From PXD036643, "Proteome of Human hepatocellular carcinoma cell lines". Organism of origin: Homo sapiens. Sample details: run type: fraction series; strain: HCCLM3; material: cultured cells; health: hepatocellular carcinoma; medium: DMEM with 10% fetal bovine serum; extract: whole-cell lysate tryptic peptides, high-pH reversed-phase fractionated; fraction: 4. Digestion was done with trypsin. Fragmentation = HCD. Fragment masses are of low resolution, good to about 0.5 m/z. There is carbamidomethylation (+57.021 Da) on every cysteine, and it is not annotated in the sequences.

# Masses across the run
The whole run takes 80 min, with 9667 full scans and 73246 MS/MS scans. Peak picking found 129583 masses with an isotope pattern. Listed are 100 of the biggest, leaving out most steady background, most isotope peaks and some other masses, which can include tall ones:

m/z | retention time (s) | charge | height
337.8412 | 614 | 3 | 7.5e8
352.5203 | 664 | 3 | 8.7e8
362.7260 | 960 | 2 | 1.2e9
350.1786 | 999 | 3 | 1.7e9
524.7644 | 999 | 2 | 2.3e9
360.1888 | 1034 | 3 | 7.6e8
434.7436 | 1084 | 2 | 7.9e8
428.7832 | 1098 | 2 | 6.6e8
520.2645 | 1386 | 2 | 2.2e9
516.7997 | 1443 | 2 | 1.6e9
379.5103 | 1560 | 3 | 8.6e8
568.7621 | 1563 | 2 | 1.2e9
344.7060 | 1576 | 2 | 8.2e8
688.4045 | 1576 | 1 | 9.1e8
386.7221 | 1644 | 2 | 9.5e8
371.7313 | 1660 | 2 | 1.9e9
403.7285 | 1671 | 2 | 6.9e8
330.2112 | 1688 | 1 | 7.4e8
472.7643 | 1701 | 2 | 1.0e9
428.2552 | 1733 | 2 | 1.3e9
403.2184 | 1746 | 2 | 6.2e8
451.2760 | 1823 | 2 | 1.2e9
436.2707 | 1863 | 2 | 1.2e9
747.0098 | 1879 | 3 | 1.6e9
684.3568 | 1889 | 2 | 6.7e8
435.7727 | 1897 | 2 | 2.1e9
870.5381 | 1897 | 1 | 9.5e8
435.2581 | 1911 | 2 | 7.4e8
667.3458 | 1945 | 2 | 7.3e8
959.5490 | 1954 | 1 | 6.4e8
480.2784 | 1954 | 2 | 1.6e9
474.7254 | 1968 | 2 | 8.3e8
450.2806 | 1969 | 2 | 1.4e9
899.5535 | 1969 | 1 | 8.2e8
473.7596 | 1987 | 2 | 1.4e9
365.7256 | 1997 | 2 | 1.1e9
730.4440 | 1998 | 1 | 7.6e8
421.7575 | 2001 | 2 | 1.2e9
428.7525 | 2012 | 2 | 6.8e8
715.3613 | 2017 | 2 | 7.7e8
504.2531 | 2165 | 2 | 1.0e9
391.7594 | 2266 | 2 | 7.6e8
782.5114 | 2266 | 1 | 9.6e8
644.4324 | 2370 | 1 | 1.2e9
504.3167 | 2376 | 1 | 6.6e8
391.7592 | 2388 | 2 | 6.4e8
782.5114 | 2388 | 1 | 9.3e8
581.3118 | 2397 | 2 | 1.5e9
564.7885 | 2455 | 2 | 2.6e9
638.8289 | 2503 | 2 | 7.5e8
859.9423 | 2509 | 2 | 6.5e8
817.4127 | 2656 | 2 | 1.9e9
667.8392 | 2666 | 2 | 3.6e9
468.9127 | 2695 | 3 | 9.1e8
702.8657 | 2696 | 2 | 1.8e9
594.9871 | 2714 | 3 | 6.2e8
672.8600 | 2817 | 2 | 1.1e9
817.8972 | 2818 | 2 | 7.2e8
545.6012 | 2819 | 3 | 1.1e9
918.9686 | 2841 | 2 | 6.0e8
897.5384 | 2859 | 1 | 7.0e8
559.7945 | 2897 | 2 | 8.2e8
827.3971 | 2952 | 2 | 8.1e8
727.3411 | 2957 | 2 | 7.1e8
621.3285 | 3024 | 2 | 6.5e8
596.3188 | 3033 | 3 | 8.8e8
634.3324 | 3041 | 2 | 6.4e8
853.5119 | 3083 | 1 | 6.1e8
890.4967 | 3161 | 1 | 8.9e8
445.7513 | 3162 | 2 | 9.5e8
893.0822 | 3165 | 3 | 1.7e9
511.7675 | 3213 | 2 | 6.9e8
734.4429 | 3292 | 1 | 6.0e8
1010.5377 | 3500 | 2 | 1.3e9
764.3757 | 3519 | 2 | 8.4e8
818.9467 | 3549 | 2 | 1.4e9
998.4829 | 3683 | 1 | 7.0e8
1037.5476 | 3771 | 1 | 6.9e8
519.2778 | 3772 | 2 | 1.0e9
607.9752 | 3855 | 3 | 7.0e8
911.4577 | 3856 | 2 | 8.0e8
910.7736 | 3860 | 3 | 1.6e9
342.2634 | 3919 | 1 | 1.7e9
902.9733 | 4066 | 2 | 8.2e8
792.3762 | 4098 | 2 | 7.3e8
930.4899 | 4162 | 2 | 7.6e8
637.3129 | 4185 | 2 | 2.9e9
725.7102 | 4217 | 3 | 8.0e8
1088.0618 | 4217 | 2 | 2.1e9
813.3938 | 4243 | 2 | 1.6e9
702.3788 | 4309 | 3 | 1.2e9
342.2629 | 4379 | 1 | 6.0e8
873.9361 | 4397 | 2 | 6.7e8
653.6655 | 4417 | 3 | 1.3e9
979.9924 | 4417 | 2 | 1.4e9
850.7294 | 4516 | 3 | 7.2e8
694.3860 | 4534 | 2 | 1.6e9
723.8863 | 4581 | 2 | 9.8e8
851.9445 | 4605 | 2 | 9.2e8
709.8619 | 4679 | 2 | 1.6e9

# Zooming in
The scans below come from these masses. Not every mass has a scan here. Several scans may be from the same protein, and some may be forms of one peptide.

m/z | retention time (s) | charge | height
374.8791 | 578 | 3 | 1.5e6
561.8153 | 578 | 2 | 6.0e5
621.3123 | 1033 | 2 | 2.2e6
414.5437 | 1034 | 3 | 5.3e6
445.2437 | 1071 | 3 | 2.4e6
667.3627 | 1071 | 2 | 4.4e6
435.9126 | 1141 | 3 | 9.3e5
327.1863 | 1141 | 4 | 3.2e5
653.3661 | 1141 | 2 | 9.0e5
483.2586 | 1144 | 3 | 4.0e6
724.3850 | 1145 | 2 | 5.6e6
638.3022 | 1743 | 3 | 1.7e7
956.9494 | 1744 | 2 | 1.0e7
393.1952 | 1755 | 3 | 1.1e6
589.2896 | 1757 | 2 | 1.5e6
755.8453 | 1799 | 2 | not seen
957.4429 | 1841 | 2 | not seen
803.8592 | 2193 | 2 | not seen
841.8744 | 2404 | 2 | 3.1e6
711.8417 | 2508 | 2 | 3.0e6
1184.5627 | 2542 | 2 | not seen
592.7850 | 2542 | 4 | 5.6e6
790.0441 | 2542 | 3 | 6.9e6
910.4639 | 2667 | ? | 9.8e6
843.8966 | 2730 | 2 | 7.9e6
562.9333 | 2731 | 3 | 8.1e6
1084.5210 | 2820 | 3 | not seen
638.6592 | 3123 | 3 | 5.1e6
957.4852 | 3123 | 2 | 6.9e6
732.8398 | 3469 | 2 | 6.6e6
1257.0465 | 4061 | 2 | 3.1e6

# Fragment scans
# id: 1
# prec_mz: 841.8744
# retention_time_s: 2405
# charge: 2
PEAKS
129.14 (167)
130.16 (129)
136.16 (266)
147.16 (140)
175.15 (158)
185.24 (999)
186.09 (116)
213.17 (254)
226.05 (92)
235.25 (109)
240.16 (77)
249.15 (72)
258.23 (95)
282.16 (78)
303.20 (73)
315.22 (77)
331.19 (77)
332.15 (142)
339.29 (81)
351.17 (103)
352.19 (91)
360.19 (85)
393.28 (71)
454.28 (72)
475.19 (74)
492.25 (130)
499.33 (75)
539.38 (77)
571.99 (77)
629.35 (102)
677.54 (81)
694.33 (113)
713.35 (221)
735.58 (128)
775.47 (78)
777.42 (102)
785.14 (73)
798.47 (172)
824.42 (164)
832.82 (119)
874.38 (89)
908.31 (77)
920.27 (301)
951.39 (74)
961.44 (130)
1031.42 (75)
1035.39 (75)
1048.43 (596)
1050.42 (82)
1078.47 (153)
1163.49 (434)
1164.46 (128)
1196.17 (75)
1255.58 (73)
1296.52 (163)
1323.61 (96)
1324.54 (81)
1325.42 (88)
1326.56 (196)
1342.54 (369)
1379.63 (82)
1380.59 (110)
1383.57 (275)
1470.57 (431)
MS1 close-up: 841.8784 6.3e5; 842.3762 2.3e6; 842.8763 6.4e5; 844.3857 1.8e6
Labelled peaks: none made
Potential peptides: no confident match

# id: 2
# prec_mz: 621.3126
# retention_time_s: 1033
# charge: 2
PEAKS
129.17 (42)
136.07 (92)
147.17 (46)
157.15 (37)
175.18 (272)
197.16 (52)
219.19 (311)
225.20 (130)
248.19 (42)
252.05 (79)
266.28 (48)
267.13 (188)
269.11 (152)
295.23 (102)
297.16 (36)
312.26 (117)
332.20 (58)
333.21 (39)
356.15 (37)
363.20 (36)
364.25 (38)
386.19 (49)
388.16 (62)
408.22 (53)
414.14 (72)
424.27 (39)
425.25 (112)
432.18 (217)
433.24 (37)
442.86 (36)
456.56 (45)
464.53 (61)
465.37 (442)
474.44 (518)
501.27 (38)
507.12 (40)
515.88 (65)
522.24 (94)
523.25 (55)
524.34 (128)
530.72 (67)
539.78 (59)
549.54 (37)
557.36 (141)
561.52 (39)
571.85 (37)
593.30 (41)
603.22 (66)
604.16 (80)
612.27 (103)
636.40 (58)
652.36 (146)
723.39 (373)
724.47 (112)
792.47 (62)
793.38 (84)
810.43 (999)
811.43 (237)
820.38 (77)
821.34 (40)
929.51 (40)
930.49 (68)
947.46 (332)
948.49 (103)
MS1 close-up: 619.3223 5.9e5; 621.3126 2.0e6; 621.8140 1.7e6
Labelled peaks:
ion	m/z
y1 +R	175.18
y2 +H	312.26
y3 +I	425.25
y4 +V	524.34
y5 +Q	652.36
y6 +A	723.39
y7 +S	810.43
y8 +H	947.46
y8²⁺	474.44
y9²⁺ +M	539.78
b3 +YMH	432.18
y1-H2O	157.15
y3-NH3	408.22
y7-H2O	792.47
y7-NH3	793.38
y8-H2O	929.51
y8-H2O²⁺	465.37
b3-H2O	414.14
b4-H2O	501.27
a2	267.13
b2 or y2-NH3	295.23
precursor-H2O²⁺	612.27
b3 M+1	433.24
y6 M+1	724.47
y7 M+1	811.43
y8 M+1	948.49
Potential peptides:
1) YMHSAQVIHR 0.99
From: Mitogen-activated protein kinase 7 (MAPK7, Q13164)

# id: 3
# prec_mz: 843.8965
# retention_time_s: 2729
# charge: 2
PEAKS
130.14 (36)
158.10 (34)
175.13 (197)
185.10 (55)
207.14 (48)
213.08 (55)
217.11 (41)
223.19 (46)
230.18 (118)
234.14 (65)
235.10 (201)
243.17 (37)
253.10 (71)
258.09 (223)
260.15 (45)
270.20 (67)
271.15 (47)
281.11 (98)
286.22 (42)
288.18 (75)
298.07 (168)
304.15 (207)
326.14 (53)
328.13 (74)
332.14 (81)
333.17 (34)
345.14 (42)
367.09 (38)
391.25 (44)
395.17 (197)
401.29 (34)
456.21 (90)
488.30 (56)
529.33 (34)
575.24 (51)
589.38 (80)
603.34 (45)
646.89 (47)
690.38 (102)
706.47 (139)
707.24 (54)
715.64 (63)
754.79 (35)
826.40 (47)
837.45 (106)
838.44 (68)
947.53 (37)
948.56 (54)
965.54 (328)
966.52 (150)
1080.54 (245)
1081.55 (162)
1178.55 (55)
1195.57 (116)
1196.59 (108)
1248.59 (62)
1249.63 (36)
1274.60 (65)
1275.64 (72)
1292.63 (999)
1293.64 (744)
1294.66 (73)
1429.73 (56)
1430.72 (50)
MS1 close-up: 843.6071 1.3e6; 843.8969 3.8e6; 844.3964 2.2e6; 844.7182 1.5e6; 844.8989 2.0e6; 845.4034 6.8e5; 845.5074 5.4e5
Labelled peaks:
ion	m/z
y1 +R	175.13
y2 +L	288.18
y3 +I	401.29
y4 +S	488.30
y5 +T	589.38
y6 +T	690.38
y7 +F	837.45
y8 +Q	965.54
y9 +D	1080.54
y10 +D	1195.57
y11 +P	1292.63
y11²⁺	646.89
y12 +H	1429.73
b2 +PC	258.09
b3 +H	395.17
y1-NH3	158.10
y2-H2O	270.20
y8-H2O	947.53
y8-NH3	948.56
y10-NH3	1178.55
y11-H2O	1274.60
y11-NH3	1275.64
y12-H2O²⁺	706.47
a2	230.18
a3	367.09
y7 M+1	838.44
y8 M+1	966.52
y9 M+1	1081.55
y10 M+1	1196.59
y11 M+1	1293.64
y12 M+1	1430.72
Potential peptides:
1) PCHPDDQFTTSILR 0.99
From: Integrator complex subunit 3 (INTS3, Q68E01)

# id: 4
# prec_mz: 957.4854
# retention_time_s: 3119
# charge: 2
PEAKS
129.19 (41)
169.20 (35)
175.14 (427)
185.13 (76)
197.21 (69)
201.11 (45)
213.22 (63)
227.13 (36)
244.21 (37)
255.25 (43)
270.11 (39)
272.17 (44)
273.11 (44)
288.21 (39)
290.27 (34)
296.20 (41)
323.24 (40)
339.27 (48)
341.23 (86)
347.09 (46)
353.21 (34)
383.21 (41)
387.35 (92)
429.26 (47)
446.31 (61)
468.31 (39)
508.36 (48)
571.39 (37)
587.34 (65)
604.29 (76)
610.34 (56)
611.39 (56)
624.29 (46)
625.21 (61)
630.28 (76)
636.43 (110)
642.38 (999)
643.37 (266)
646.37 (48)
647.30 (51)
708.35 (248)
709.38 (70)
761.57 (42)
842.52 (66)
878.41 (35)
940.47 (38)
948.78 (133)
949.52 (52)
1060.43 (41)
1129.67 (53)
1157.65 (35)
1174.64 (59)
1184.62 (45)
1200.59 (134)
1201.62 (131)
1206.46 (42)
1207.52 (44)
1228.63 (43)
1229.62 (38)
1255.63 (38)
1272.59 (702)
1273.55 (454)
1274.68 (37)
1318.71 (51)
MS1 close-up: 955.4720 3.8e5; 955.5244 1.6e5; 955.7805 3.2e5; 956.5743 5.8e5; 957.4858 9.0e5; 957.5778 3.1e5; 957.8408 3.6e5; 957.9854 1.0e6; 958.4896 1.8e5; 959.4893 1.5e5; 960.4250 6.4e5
Labelled peaks:
ion	m/z
y1 +R	175.14
y2 +D	290.27
y3 +G	347.09
y4 +V	446.31
y6 +PV	642.38
b2 +LV	213.22
b6	571.39
b7 +D[+21.9819]	708.35
b11	1157.65
b12 +D	1272.59
y2-H2O	272.17
y4-NH3	429.26
y6-H2O	624.29
b3-H2O	296.20
b4-H2O	383.21
b12-NH3	1255.63
a2	185.13
precursor-H2O²⁺	948.78
y6 M+1	643.37
b7 M+1	709.38
b12 M+1	1273.55
Potential peptides:
1) LVTSIGDVVNHDPVVGDR with a sodium ion in place of a proton (+21.982 Da); the site is not settled 0.90
From: Glycogen phosphorylase, brain form (PYGB, P11216)

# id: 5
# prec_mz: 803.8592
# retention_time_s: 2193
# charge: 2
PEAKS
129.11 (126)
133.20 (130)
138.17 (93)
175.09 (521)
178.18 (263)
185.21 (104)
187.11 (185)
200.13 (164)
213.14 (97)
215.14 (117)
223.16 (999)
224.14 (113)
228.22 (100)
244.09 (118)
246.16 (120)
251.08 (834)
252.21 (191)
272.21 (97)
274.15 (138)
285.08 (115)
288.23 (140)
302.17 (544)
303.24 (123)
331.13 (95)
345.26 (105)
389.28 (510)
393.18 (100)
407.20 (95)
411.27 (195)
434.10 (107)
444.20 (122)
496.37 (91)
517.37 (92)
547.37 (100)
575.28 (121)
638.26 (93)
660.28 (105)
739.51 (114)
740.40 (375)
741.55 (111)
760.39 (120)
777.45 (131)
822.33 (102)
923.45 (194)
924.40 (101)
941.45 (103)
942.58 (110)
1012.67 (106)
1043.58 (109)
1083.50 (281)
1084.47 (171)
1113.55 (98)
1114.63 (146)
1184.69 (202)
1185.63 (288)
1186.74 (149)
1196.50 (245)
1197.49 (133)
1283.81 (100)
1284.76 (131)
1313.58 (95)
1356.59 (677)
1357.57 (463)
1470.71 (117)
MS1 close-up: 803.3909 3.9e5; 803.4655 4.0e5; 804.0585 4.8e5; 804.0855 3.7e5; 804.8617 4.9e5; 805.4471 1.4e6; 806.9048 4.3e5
Labelled peaks:
ion	m/z
y1 +R	175.09
y2 +L	288.23
y3 +T	389.28
y5 +AD	575.28
y7 +SC	822.33
y8 +T	923.45
y9 +C	1083.50
y10 +L	1196.50
y11 +C	1356.59
b2 +HL	251.08
b3 +C	411.27
b11²⁺	660.28
b3-H2O	393.18
a2	223.16
a4	496.37
y8 M+1	924.40
y9 M+1	1084.47
y10 M+1	1197.49
y11 M+1	1357.57
Potential peptides:
1) HLCLCTSCADTLR 0.99
From: E3 ubiquitin-protein ligase MGRN1 (MGRN1, O60291)

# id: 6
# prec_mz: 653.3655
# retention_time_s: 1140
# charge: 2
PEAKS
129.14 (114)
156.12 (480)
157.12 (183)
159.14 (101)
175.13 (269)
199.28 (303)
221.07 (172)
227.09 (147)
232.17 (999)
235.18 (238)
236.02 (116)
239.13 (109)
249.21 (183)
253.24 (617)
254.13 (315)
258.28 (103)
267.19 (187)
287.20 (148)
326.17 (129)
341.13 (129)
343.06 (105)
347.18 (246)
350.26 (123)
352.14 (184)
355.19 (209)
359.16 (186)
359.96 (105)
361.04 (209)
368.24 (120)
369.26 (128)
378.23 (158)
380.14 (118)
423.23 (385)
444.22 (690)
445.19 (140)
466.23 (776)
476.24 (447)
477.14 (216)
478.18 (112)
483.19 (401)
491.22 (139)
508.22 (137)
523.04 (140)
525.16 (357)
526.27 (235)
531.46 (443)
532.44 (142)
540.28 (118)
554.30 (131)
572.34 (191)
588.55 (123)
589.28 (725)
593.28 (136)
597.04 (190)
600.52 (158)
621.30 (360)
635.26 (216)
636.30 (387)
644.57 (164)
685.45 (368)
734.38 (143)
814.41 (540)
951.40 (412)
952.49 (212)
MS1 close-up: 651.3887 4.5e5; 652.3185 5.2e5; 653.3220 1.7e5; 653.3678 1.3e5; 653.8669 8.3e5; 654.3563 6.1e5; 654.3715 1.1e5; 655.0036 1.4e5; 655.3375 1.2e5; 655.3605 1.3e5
Labelled peaks:
ion	m/z
y1 +R	175.13
y2 +G	232.17
y3 +N[+0.9840]	347.18
y4 +P	444.22
y5 +K	572.34
y6 +L	685.45
y7 +E	814.41
y8 +H	951.40
y8²⁺	476.24
y9²⁺ +Q	540.28
y10²⁺ +L	597.04
b2 +IL	227.09
b3 +Q	355.19
b5 +HE	621.30
b6 +L	734.38
a2	199.28
precursor-H2O²⁺	644.57
y4 M+1	445.19
y8 M+1	952.49
Potential peptides:
1) ILQHELKPN[+0.9840]GR 0.98
From: E3 ubiquitin-protein ligase SMURF1 (SMURF1, Q9HCE7)

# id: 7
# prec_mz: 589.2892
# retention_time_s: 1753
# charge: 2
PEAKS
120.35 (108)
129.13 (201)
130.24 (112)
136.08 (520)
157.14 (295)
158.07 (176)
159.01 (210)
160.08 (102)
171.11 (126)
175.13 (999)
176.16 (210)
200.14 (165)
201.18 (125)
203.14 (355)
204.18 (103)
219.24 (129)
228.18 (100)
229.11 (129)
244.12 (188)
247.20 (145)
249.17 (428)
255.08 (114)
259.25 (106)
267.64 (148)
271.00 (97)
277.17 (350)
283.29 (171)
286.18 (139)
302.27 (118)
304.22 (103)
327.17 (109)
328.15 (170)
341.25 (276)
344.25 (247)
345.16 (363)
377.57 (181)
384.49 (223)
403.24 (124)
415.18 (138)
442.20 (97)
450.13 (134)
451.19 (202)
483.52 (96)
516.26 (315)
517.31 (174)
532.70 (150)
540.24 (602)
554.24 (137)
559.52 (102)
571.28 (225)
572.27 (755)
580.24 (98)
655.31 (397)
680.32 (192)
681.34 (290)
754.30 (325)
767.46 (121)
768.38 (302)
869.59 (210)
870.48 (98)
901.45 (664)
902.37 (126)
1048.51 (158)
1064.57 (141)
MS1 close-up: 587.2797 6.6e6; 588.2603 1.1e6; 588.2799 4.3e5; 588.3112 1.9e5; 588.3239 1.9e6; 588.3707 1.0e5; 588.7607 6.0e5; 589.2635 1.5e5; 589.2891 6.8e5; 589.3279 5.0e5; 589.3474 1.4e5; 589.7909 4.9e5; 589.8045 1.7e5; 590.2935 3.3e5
Labelled peaks:
ion	m/z
y1 +R	175.13
y3 +NN	403.24
y4 +H	540.24
y5 +D	655.31
y5²⁺	328.15
y6 +V	754.30
y7 +F	901.45
y7²⁺	451.19
y8 +Y	1064.57
b2 +IY	277.17
y1-H2O	157.14
b2-H2O	259.25
a2	249.17
precursor-H2O²⁺	580.24
Imm-Y	136.08
y7 M+1	902.37
Potential peptides:
1) IYFVDHNNR 0.99
From: E3 ubiquitin-protein ligase SMURF1 (SMURF1, Q9HCE7)

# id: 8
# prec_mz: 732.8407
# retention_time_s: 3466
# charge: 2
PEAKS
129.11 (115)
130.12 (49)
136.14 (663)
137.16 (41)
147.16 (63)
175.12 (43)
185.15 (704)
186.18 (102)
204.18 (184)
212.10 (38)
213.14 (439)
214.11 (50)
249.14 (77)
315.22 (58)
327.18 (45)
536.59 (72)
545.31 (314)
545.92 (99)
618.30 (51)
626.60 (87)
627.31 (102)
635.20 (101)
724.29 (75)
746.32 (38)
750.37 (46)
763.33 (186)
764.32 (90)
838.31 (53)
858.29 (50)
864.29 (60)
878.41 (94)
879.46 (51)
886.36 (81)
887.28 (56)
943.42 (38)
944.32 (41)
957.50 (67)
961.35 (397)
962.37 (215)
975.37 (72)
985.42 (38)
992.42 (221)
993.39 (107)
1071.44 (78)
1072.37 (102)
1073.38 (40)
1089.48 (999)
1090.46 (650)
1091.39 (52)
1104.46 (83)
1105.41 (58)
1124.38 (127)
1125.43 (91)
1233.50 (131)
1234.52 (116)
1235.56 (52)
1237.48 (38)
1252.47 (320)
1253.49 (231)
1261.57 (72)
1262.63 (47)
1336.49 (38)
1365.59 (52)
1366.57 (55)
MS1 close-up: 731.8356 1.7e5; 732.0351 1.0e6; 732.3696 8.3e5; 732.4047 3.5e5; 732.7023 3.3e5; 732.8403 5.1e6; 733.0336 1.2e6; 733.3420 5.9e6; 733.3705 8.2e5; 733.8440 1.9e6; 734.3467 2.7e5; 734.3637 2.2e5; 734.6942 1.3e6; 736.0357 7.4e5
Labelled peaks:
ion	m/z
y1 +K	147.16
y2 +G	204.18
y5 +FFE	627.31
y7 +D[+21.9819]N	878.41
y8 +N	992.42
y9 +P	1089.48
y9²⁺	545.31
y10 +Y	1252.47
y11 +L	1365.59
b2 +VL	213.14
b7	838.31
b8 +F	985.42
b10 +FE	1261.57
y1-H2O	129.11
y3-H2O	315.22
y8-NH3	975.37
y9-H2O	1071.44
y9-NH3	1072.37
a2	185.15
a8	957.50
a9	1104.46
a10	1233.50
Imm-Y	136.14
y7 M+1	879.46
y8 M+1	993.39
y9-NH3 M+1	1073.38
y9 M+1	1090.46
y10 M+1	1253.49
b10 M+1	1262.63
y11 M+1	1366.57
Potential peptides:
1) VLYPNDNFFEGK plus a sodium ion in place of a proton (+21.982 Da), site not determined 0.90
From: Glycogen phosphorylase, brain form (PYGB, P11216) (or a close relative)

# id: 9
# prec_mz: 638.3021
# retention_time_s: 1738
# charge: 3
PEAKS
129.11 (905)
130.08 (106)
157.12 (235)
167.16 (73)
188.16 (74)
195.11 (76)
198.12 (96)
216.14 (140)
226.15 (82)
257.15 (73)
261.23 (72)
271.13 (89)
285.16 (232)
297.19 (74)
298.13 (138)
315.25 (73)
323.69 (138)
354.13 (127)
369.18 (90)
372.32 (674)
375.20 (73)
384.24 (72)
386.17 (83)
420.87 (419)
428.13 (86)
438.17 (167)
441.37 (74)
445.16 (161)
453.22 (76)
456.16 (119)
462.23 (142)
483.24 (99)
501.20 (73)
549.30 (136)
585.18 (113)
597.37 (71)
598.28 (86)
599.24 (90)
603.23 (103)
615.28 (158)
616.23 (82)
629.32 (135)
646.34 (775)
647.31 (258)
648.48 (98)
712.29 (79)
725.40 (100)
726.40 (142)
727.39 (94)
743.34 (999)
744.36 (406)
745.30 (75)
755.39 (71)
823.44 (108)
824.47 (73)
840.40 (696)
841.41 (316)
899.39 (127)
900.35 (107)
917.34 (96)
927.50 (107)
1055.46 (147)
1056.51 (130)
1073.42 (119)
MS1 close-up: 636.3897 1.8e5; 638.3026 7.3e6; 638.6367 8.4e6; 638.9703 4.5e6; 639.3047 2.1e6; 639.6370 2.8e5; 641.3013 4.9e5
Labelled peaks:
ion	m/z
y2 +NK	261.23
y3 +N	375.20
y3²⁺	188.16
y4 +S	462.23
y5 +S	549.30
y6 +P	646.34
y6²⁺	323.69
y7 +P	743.34
y8 +P	840.40
y8²⁺	420.87
y9 +S	927.50
b2 +GV	157.12
b3 +N	271.13
b7	755.39
b10 +CAS	1073.42
y6-NH3	629.32
y7-H2O	725.40
y8-NH3	823.44
b4-H2O	354.13
b5-H2O	453.22
b10-H2O	1055.46
a2 or y1-H2O	129.11
b4 or y7²⁺	372.32
b14²⁺ or y7-NH3	726.40
y6 M+1	647.31
y7 M+1	744.36
y8-NH3 M+1	824.47
y8 M+1	841.41
Potential peptides:
1) GVNTVFHCASPPPSSNNK 0.99
From: Sterol-4-alpha-carboxylate 3-dehydrogenase, decarboxylating (NSDHL, Q15738)

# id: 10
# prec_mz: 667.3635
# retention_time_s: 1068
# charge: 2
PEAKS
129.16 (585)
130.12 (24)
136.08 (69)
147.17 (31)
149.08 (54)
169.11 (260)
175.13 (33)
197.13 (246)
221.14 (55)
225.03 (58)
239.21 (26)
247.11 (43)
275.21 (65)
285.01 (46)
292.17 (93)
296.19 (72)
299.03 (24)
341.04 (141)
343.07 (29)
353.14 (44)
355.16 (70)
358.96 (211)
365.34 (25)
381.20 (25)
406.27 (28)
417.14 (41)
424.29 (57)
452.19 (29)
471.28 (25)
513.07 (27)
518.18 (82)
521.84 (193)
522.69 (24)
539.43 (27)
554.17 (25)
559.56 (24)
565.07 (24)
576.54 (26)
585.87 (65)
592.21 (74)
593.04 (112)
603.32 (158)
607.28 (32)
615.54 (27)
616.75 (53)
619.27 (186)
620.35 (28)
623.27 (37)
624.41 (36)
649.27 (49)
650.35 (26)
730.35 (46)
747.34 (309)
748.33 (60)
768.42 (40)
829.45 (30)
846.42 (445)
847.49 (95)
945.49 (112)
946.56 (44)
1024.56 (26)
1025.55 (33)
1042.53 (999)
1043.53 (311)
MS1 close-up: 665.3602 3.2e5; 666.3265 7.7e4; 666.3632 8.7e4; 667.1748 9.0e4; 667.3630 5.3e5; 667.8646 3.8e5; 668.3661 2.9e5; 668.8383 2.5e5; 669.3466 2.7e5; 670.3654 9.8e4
Labelled peaks:
ion	m/z
y1 +R	175.13
y4 +GNA	417.14
y5 +T	518.18
y6 +T	619.27
y7 +Q	747.34
y8 +V	846.42
y9 +V	945.49
y10 +P	1042.53
y10²⁺	521.84
y11²⁺ +K	585.87
b2 +YK	292.17
y3-NH3	343.07
y7-NH3	730.35
y8-NH3	829.45
y10-H2O	1024.56
y10-NH3	1025.55
b2-NH3	275.21
b4-NH3	471.28
y6 M+1	620.35
y7 M+1	748.33
y8 M+1	847.49
y10 M+1	1043.53
Potential peptides:
1) YKPVVQTTGNAR 0.99
From: Neutral cholesterol ester hydrolase 1 (NCEH1, Q6PIU2)

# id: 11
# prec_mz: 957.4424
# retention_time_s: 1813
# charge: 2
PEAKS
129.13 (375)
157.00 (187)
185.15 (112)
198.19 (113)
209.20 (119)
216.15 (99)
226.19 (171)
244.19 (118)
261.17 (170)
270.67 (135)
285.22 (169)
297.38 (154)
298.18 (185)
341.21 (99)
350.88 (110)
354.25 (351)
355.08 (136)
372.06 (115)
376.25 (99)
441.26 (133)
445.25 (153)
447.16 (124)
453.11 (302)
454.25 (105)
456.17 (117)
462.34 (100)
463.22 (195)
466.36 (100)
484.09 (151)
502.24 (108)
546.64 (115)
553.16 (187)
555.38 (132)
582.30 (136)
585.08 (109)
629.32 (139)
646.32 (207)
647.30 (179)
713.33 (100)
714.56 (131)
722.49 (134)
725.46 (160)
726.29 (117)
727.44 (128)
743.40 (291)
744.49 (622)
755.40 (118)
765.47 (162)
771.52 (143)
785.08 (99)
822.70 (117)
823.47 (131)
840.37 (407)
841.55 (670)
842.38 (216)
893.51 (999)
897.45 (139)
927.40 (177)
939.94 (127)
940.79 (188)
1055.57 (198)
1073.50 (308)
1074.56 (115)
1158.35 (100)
Against scan 9, the neutral mass is about 0.99 Da heavier. Recurring here: that scan's b2, b7, b10 and y2.
Labelled peaks:
ion	m/z
y2 +NK	261.17
y3 +N[+0.9840]	376.25
y4 +S	463.22
y6 +PS	647.30
y7 +P	744.49
y8 +P	841.55
y13²⁺	722.49
b2 +GV	157.00
b4 +NT	372.06
b7 +VFH	755.40
b10 +CAS	1073.50
y4-H2O	445.25
y6-H2O	629.32
b4-H2O	354.25
b8-H2O	897.45
b10-H2O	1055.57
a2	129.13
a7	727.44
y8 M+1	842.38
b10 M+1	1074.56
Potential peptides:
1) GVNTVFHCASPPPSSN[+0.9840]NK 0.85
2) GVNTVFHCASPPPSSNN[+0.9840]K 0.10
The site of the modification is ambiguous.
From: Sterol-4-alpha-carboxylate 3-dehydrogenase, decarboxylating (NSDHL, Q15738)

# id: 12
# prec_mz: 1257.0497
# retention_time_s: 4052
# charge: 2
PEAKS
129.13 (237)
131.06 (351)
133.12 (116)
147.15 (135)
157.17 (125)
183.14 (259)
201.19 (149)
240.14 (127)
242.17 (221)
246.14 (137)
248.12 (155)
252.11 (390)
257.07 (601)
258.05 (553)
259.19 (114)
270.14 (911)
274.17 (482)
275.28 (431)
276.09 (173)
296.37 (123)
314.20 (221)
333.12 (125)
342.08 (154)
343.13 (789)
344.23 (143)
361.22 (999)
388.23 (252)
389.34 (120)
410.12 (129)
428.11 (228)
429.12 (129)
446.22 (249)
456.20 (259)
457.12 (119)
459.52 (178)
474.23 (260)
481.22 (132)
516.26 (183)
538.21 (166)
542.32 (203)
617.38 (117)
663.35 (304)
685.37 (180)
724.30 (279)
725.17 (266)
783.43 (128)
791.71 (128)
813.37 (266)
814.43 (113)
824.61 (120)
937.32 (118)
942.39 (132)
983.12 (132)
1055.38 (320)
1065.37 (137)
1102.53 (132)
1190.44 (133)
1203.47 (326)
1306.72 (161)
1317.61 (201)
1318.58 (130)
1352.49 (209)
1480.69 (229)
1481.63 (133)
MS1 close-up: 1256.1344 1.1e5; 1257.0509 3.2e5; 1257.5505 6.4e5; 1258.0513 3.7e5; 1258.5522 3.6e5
Labelled peaks:
ion	m/z
y1 +K	147.15
y3 +LQ	388.23
y5 +GA	516.26
y6 +F	663.35
y9 +E[+21.9819]GA	942.39
y10 +C	1102.53
y11 +T	1203.47
y12 +N	1317.61
y13 +Y	1480.69
b2 +LC	274.17
b3 +S	361.22
b4 +L	474.23
y1-H2O	129.13
b3-H2O	343.13
b4-H2O	456.20
b6-NH3	685.37
a2	246.14
a3	333.12
a4	446.22
y2-H2O or b2-NH3	257.07
y12 M+1	1318.58
y13 M+1	1481.63
Potential peptides:
1) LCSLLDSEDYNTCEGAFGALQK with a sodium ion in place of a proton (+21.982 Da); the site is not settled 0.90
From: Transportin-1 (TNPO1, Q92973)

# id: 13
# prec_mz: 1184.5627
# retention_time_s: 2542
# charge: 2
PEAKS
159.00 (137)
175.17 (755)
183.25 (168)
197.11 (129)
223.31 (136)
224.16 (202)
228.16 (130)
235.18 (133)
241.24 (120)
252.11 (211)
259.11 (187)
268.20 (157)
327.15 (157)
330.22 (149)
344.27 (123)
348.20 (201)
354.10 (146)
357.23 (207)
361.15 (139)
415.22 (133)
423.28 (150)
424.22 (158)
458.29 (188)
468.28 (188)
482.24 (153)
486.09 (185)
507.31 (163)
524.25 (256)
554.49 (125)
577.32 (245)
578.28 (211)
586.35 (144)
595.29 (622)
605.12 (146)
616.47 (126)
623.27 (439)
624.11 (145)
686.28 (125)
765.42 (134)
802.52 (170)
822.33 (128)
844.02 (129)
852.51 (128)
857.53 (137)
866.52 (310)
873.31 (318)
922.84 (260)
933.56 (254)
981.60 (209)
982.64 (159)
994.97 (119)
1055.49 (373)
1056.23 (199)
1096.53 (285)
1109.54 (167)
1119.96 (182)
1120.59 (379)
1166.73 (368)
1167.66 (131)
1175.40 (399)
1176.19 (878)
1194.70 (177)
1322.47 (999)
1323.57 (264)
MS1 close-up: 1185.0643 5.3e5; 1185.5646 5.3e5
Labelled peaks:
ion	m/z
y1 +R	175.17
y2 +W	361.15
y3 +Y	524.25
y5 +QI	765.42
y6 +G	822.33
y8 +NC	1096.53
y10 +PE	1322.47
y17²⁺	1055.49
b2 +EE	259.11
b4 +LN	486.09
b5 +H	623.27
b14²⁺	802.52
b15²⁺ +Q	866.52
b3-H2O	354.10
b4-H2O	468.28
a3	344.27
a4	458.29
a5	595.29
b8-NH3 or y14²⁺	873.31
precursor-H2O²⁺	1175.40
Imm-W	159.00
b5 M+1	624.11
y10 M+1	1323.57
Potential peptides:
1) EELNHPLGRPENCGQIYWR 0.99
From: U3 small nucleolar RNA-associated protein 6 homolog (UTP6, Q9NYH9)

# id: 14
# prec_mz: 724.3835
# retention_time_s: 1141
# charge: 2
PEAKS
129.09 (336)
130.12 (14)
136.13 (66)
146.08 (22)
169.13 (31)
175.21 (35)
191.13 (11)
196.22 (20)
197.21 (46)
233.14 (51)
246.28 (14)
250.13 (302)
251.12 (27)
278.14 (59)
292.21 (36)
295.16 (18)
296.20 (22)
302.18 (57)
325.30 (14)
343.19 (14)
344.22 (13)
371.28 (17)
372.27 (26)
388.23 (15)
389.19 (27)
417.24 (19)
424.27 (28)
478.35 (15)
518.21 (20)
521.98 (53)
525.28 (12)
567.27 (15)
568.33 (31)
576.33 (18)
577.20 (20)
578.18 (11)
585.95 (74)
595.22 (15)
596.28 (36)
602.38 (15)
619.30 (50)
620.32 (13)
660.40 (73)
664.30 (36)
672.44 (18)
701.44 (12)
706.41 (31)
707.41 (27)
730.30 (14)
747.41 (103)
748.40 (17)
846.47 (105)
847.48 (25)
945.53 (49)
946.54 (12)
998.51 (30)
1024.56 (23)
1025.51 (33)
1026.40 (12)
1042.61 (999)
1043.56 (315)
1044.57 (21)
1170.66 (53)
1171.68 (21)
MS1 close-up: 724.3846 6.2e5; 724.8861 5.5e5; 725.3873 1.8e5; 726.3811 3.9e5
Relative to scan 10, this peptide measures about 114.04 Da heavier. The peaks in common include that scan's y5, y6, y7, y8, y9, y10, y10²⁺ and y11²⁺.
Labelled peaks:
ion	m/z
y1 +R	175.21
y4 +GNA	417.24
y5 +T	518.21
y6 +T	619.30
y7 +Q	747.41
y8 +V	846.47
y9 +V	945.53
y10 +P	1042.61
y10²⁺	521.98
y11 +K	1170.66
y11²⁺	585.95
b2 +NY	278.14
b6	701.44
y10-H2O	1024.56
y10-NH3	1025.51
b3-NH3	389.19
a2	250.13
Imm-Y	136.13
y6 M+1	620.32
y7 M+1	748.40
y8 M+1	847.48
y9 M+1	946.54
y10-NH3 M+1	1026.40
y10 M+1	1043.56
y11 M+1	1171.68
Potential peptides:
1) NYKPVVQTTGNAR 0.99
From: Neutral cholesterol ester hydrolase 1 (NCEH1, Q6PIU2)

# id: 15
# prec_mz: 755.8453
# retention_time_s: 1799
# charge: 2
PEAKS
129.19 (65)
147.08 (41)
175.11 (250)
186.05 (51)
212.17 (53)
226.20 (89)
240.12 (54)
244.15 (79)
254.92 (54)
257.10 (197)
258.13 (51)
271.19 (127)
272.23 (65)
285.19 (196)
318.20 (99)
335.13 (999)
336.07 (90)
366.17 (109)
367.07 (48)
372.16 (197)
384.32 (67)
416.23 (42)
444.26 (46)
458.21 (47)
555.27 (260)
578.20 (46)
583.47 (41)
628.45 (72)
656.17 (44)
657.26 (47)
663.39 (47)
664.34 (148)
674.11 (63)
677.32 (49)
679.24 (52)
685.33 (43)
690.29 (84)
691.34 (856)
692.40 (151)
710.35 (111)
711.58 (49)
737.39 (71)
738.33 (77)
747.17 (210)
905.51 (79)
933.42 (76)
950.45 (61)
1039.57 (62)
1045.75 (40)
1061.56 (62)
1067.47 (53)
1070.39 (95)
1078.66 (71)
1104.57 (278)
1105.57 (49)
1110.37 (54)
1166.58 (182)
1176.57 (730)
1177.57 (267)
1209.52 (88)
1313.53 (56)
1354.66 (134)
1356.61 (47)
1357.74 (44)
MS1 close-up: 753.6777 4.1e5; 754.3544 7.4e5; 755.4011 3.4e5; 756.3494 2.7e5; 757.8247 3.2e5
Labelled peaks:
ion	m/z
y1 +R	175.11
y2 +C	335.13
y4 +KD	578.20
y8	1070.39
b2 +HF	285.19
b3 +V	384.32
b6 +GML	685.33
b8 +PE[+21.9819]	933.42
b9 +K	1061.56
b10 +D	1176.57
y2-NH3	318.20
y9-NH3	1110.37
y10-NH3	1209.52
y11-NH3	1356.61
b3-H2O	366.17
a2	257.10
a8	905.51
b5-NH3 or y9-H2O²⁺	555.27
precursor-H2O²⁺	747.17
b10 M+1	1177.57
y11-NH3 M+1	1357.74
Potential peptides:
1) HFVGMLPEKDCR, carrying a sodium ion in place of a proton (+21.982 Da) at an undetermined site 0.90
From: Destrin (DSTN, P60981)

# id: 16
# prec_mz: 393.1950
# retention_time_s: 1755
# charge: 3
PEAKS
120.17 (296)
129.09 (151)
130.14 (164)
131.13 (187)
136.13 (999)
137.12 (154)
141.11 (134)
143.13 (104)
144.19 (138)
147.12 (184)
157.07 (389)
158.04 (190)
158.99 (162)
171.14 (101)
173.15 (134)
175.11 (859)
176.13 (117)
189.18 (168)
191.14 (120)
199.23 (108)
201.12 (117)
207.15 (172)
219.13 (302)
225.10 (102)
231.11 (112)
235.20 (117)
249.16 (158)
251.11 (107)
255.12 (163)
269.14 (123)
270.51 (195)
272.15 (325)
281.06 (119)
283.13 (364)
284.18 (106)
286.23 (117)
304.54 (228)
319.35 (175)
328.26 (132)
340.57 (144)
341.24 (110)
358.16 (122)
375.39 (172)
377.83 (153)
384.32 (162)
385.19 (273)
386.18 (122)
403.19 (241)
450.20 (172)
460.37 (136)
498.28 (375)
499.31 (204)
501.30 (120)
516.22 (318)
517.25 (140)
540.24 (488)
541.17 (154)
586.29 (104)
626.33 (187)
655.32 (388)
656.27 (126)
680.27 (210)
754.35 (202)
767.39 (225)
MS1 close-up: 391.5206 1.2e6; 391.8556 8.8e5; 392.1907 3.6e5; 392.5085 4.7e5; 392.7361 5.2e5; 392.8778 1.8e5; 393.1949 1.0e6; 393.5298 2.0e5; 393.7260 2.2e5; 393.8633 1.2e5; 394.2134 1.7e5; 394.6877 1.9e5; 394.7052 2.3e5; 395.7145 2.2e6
The same neutral mass as scan 7, in a different charge state and at about the same time. Recurring here: that scan's y1, y3, y4, y5, y5²⁺ and y6.
Labelled peaks:
ion	m/z
y1 +R	175.11
y3 +NN	403.19
y4 +H	540.24
y5 +D	655.32
y5²⁺	328.26
y5³⁺	219.13
y6 +V	754.35
y6²⁺	377.83
y1-H2O	157.07
y2-NH3	272.15
y3-H2O	385.19
a2	249.16
Imm-F	120.17
Imm-Y	136.13
y4 M+1	541.17
y5 M+1	656.27
Potential peptides:
1) IYFVDHNNR 0.98
From: E3 ubiquitin-protein ligase SMURF1 (SMURF1, Q9HCE7)

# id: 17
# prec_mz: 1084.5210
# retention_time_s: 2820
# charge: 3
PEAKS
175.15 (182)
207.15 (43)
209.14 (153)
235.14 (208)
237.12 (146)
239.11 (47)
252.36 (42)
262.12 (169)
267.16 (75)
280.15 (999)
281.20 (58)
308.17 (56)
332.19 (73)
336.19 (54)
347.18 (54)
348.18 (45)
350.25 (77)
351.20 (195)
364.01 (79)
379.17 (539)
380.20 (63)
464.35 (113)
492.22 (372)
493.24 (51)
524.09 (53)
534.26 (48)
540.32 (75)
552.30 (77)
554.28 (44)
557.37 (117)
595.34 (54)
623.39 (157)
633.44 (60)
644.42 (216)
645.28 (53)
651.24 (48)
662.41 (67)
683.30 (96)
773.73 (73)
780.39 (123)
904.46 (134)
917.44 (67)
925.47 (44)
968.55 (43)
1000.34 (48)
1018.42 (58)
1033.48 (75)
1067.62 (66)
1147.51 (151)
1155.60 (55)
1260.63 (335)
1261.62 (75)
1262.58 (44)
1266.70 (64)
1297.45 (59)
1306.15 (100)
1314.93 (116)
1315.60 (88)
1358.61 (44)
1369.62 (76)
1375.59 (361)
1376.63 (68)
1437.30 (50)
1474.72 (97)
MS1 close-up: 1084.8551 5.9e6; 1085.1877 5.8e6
Labelled peaks:
ion	m/z
y1 +R	175.15
y3 +AT	347.18
y5 +PL	557.37
y6 +S	644.42
y8 +ME	904.46
y9 +E	1033.48
y10 +N	1147.51
y11 +I	1260.63
y12 +D	1375.59
y13 +V	1474.72
y16²⁺ +HTH	925.47
y22²⁺	1266.70
y23²⁺ +P	1314.93
y25²⁺ +LM	1437.30
b3 +AAH	280.15
b4 +V	379.17
b5 +L	492.22
b6 +M	623.39
y5-NH3	540.32
y12-NH3	1358.61
y23-H2O²⁺	1306.15
b3-H2O	262.12
b9-H2O	968.55
a4	351.20
a5	464.35
a6	595.34
b4 M+1	380.20
b5 M+1	493.24
y6 M+1	645.28
y11 M+1	1261.62
y12 M+1	1376.63
Potential peptides:
1) AAHVLMPHESTVEHTHVDINEMESPLATR 0.99
From: Cytosolic purine 5'-nucleotidase (NT5C2, P49902)

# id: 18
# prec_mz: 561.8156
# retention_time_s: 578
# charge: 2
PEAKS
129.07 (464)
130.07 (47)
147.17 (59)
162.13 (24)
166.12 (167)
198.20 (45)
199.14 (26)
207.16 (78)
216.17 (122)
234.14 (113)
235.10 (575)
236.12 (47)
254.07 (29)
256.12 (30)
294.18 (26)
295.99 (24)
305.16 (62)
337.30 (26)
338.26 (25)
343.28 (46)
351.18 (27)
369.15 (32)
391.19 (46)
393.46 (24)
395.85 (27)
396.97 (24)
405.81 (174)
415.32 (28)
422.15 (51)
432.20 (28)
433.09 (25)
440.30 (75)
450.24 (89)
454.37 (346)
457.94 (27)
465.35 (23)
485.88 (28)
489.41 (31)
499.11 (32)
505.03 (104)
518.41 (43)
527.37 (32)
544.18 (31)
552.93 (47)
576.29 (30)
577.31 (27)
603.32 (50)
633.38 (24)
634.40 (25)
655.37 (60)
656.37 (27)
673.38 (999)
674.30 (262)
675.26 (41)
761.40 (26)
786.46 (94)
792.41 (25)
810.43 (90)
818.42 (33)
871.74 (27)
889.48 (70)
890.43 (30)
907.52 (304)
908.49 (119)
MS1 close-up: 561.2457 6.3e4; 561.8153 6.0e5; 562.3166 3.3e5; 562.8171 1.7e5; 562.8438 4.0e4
Labelled peaks:
ion	m/z
y1 +K	147.17
y2 +S	234.14
y3 +A	305.16
y6 +ASL	576.29
y7 +P	673.38
y8 +H	810.43
y8²⁺	405.81
y9 +P	907.52
y9²⁺	454.37
b2 +SK	216.17
b4 +PH	450.24
b8	818.42
y1-H2O	129.07
y7-H2O	655.37
y8-H2O	792.41
b2-H2O	198.20
b4-H2O	432.20
a4	422.15
y7 M+1	674.30
y9 M+1	908.49
Potential peptides:
1) SKPHPASLASK 0.99
From: E3 ubiquitin-protein ligase MGRN1 (MGRN1, O60291)

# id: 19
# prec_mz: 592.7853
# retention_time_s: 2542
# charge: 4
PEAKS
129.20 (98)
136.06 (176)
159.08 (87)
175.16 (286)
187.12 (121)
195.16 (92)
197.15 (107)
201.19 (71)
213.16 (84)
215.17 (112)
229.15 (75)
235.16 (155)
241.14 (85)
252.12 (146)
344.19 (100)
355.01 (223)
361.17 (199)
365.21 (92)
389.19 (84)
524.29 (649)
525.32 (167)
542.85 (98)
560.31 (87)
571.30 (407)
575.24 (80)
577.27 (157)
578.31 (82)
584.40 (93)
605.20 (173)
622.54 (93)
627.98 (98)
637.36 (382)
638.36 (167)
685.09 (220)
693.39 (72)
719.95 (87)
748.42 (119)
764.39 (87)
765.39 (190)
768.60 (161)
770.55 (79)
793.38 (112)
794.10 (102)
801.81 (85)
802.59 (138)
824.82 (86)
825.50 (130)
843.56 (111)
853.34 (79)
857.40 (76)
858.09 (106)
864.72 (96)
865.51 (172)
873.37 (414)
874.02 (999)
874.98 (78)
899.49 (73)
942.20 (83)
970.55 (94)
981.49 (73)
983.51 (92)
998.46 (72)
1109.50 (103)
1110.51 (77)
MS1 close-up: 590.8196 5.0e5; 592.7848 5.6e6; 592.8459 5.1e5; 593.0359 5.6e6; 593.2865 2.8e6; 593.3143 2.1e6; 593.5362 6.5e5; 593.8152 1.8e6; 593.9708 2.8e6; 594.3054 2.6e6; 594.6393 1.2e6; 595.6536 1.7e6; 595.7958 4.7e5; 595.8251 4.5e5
The same neutral mass as scan 13, in a different charge state and at about the same time. The peaks in common include scan 13's b14²⁺, y1, y2, y3 and y5.
Labelled peaks:
ion	m/z
y1 +R	175.16
y2 +W	361.17
y3 +Y	524.29
y4 +I	637.36
y5 +Q	765.39
y12²⁺	768.60
y13²⁺ +L	824.82
y15²⁺ +HP	942.20
b14²⁺	802.59
y5-NH3	748.42
b2-H2O	241.14
b11-H2O²⁺	627.98
b12-H2O²⁺	685.09
b14-H2O²⁺	793.38
b15-H2O²⁺	857.40
a3 or y2-NH3	344.19
y14²⁺ or b8-NH3	873.37
Imm-Y	136.06
Imm-W	159.08
y3 M+1	525.32
y4 M+1	638.36
Potential peptides:
1) EELNHPLGRPENCGQIYWR 0.98
From: U3 small nucleolar RNA-associated protein 6 homolog (UTP6, Q9NYH9)

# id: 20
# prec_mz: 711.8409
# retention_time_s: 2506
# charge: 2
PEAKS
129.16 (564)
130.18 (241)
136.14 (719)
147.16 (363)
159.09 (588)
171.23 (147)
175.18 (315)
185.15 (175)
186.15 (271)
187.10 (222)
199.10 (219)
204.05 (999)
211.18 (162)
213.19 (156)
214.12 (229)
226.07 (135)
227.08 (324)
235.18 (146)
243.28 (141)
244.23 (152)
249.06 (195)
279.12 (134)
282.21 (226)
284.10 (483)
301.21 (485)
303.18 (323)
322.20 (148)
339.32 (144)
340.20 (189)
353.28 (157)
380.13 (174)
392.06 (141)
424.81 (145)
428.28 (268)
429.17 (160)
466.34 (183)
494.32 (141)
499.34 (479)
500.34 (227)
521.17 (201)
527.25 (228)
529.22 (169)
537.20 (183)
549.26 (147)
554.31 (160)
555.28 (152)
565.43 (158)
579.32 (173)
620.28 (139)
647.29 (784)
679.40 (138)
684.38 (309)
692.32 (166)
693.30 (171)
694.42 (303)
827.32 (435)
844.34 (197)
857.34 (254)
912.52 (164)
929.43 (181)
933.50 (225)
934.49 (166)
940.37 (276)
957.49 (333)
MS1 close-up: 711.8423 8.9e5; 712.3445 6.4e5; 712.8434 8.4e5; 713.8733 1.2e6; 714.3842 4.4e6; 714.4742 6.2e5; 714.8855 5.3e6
Labelled peaks:
ion	m/z
y1 +K	147.16
y2 +G	204.05
y3 +V	303.18
y4 +Y	466.34
y5 +L	579.32
y6 +D	694.42
y7 +Y	857.34
b2 +WN	301.21
b6	844.34
b7 +L	957.49
y1-H2O	129.16
y2-H2O	186.15
b2-NH3	284.10
b4-NH3	549.26
b6-NH3	827.32
b7-NH3	940.37
a7	929.43
Imm-Y	136.14
Potential peptides:
1) WNQHYDLYVGK 0.99
From: E3 ubiquitin-protein ligase SMURF1 (SMURF1, Q9HCE7)

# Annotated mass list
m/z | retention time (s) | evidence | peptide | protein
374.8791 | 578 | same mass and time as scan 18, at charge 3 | SKPHPASLASK | MGRN1
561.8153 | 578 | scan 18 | SKPHPASLASK | MGRN1
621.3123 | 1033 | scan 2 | YMHSAQVIHR | MAPK7
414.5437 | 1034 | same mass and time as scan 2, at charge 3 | YMHSAQVIHR | MAPK7
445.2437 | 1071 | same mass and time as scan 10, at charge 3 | YKPVVQTTGNAR | NCEH1
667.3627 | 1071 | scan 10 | YKPVVQTTGNAR | NCEH1
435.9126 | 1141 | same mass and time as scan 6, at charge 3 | ILQHELKPN[+0.9840]GR | SMURF1
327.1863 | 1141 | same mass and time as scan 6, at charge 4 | ILQHELKPN[+0.9840]GR | SMURF1
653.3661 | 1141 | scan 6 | ILQHELKPN[+0.9840]GR | SMURF1
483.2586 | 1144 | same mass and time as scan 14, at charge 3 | NYKPVVQTTGNAR | NCEH1
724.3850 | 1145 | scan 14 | NYKPVVQTTGNAR | NCEH1
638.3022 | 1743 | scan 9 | GVNTVFHCASPPPSSNNK | NSDHL
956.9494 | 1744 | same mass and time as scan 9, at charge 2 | GVNTVFHCASPPPSSNNK | NSDHL
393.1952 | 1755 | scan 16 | IYFVDHNNR | SMURF1
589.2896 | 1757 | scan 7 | IYFVDHNNR | SMURF1
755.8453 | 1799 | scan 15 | HFVGMLPEKDCR with a sodium ion in place of a proton (+21.982 Da) (unlocalised) | DSTN
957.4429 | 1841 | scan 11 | GVNTVFHCASPPPSSN[+0.9840]NK (site uncertain) | NSDHL
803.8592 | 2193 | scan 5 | HLCLCTSCADTLR | MGRN1
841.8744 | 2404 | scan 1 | not assigned | -
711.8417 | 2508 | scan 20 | WNQHYDLYVGK | SMURF1
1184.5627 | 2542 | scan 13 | EELNHPLGRPENCGQIYWR | UTP6
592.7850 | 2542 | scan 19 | EELNHPLGRPENCGQIYWR | UTP6
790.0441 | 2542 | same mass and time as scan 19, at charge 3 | EELNHPLGRPENCGQIYWR | UTP6
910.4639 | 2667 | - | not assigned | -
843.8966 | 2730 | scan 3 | PCHPDDQFTTSILR | INTS3
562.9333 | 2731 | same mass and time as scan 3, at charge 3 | PCHPDDQFTTSILR | INTS3
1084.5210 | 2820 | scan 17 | AAHVLMPHESTVEHTHVDINEMESPLATR | NT5C2
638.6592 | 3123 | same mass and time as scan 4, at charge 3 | LVTSIGDVVNHDPVVGDR + a sodium ion in place of a proton (+21.982 Da) (site open) | PYGB
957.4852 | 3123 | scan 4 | LVTSIGDVVNHDPVVGDR and a sodium ion in place of a proton (+21.982 Da), position not fixed by the fragments | PYGB
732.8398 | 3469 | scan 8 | VLYPNDNFFEGK with a sodium ion in place of a proton (+21.982 Da) (unlocalised) | PYGB (or a close relative)
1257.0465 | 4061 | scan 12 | LCSLLDSEDYNTCEGAFGALQK with a sodium ion in place of a proton (+21.982 Da) (unlocalised) | TNPO1

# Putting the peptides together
- Scans 4 and 8: 2 peptides of Glycogen phosphorylase, brain form (PYGB, P11216). These scans cover residues 279-290 and 623-640 of its 843 residues. 1 of the peptides could also come from a close relative.
- Scans 5 and 18: 2 peptides of E3 ubiquitin-protein ligase MGRN1 (MGRN1, O60291). These scans cover residues 295-307 and 361-371 of its 552 residues.
- Scans 6, 7, 16 and 20: 3 peptides of E3 ubiquitin-protein ligase SMURF1 (SMURF1, Q9HCE7). These scans cover residues 62-72, 322-330 and 565-575 of its 757 residues.
- Scans 10 and 14: 2 peptides of Neutral cholesterol ester hydrolase 1 (NCEH1, Q6PIU2). These scans cover residues 299-311 of its 408 residues.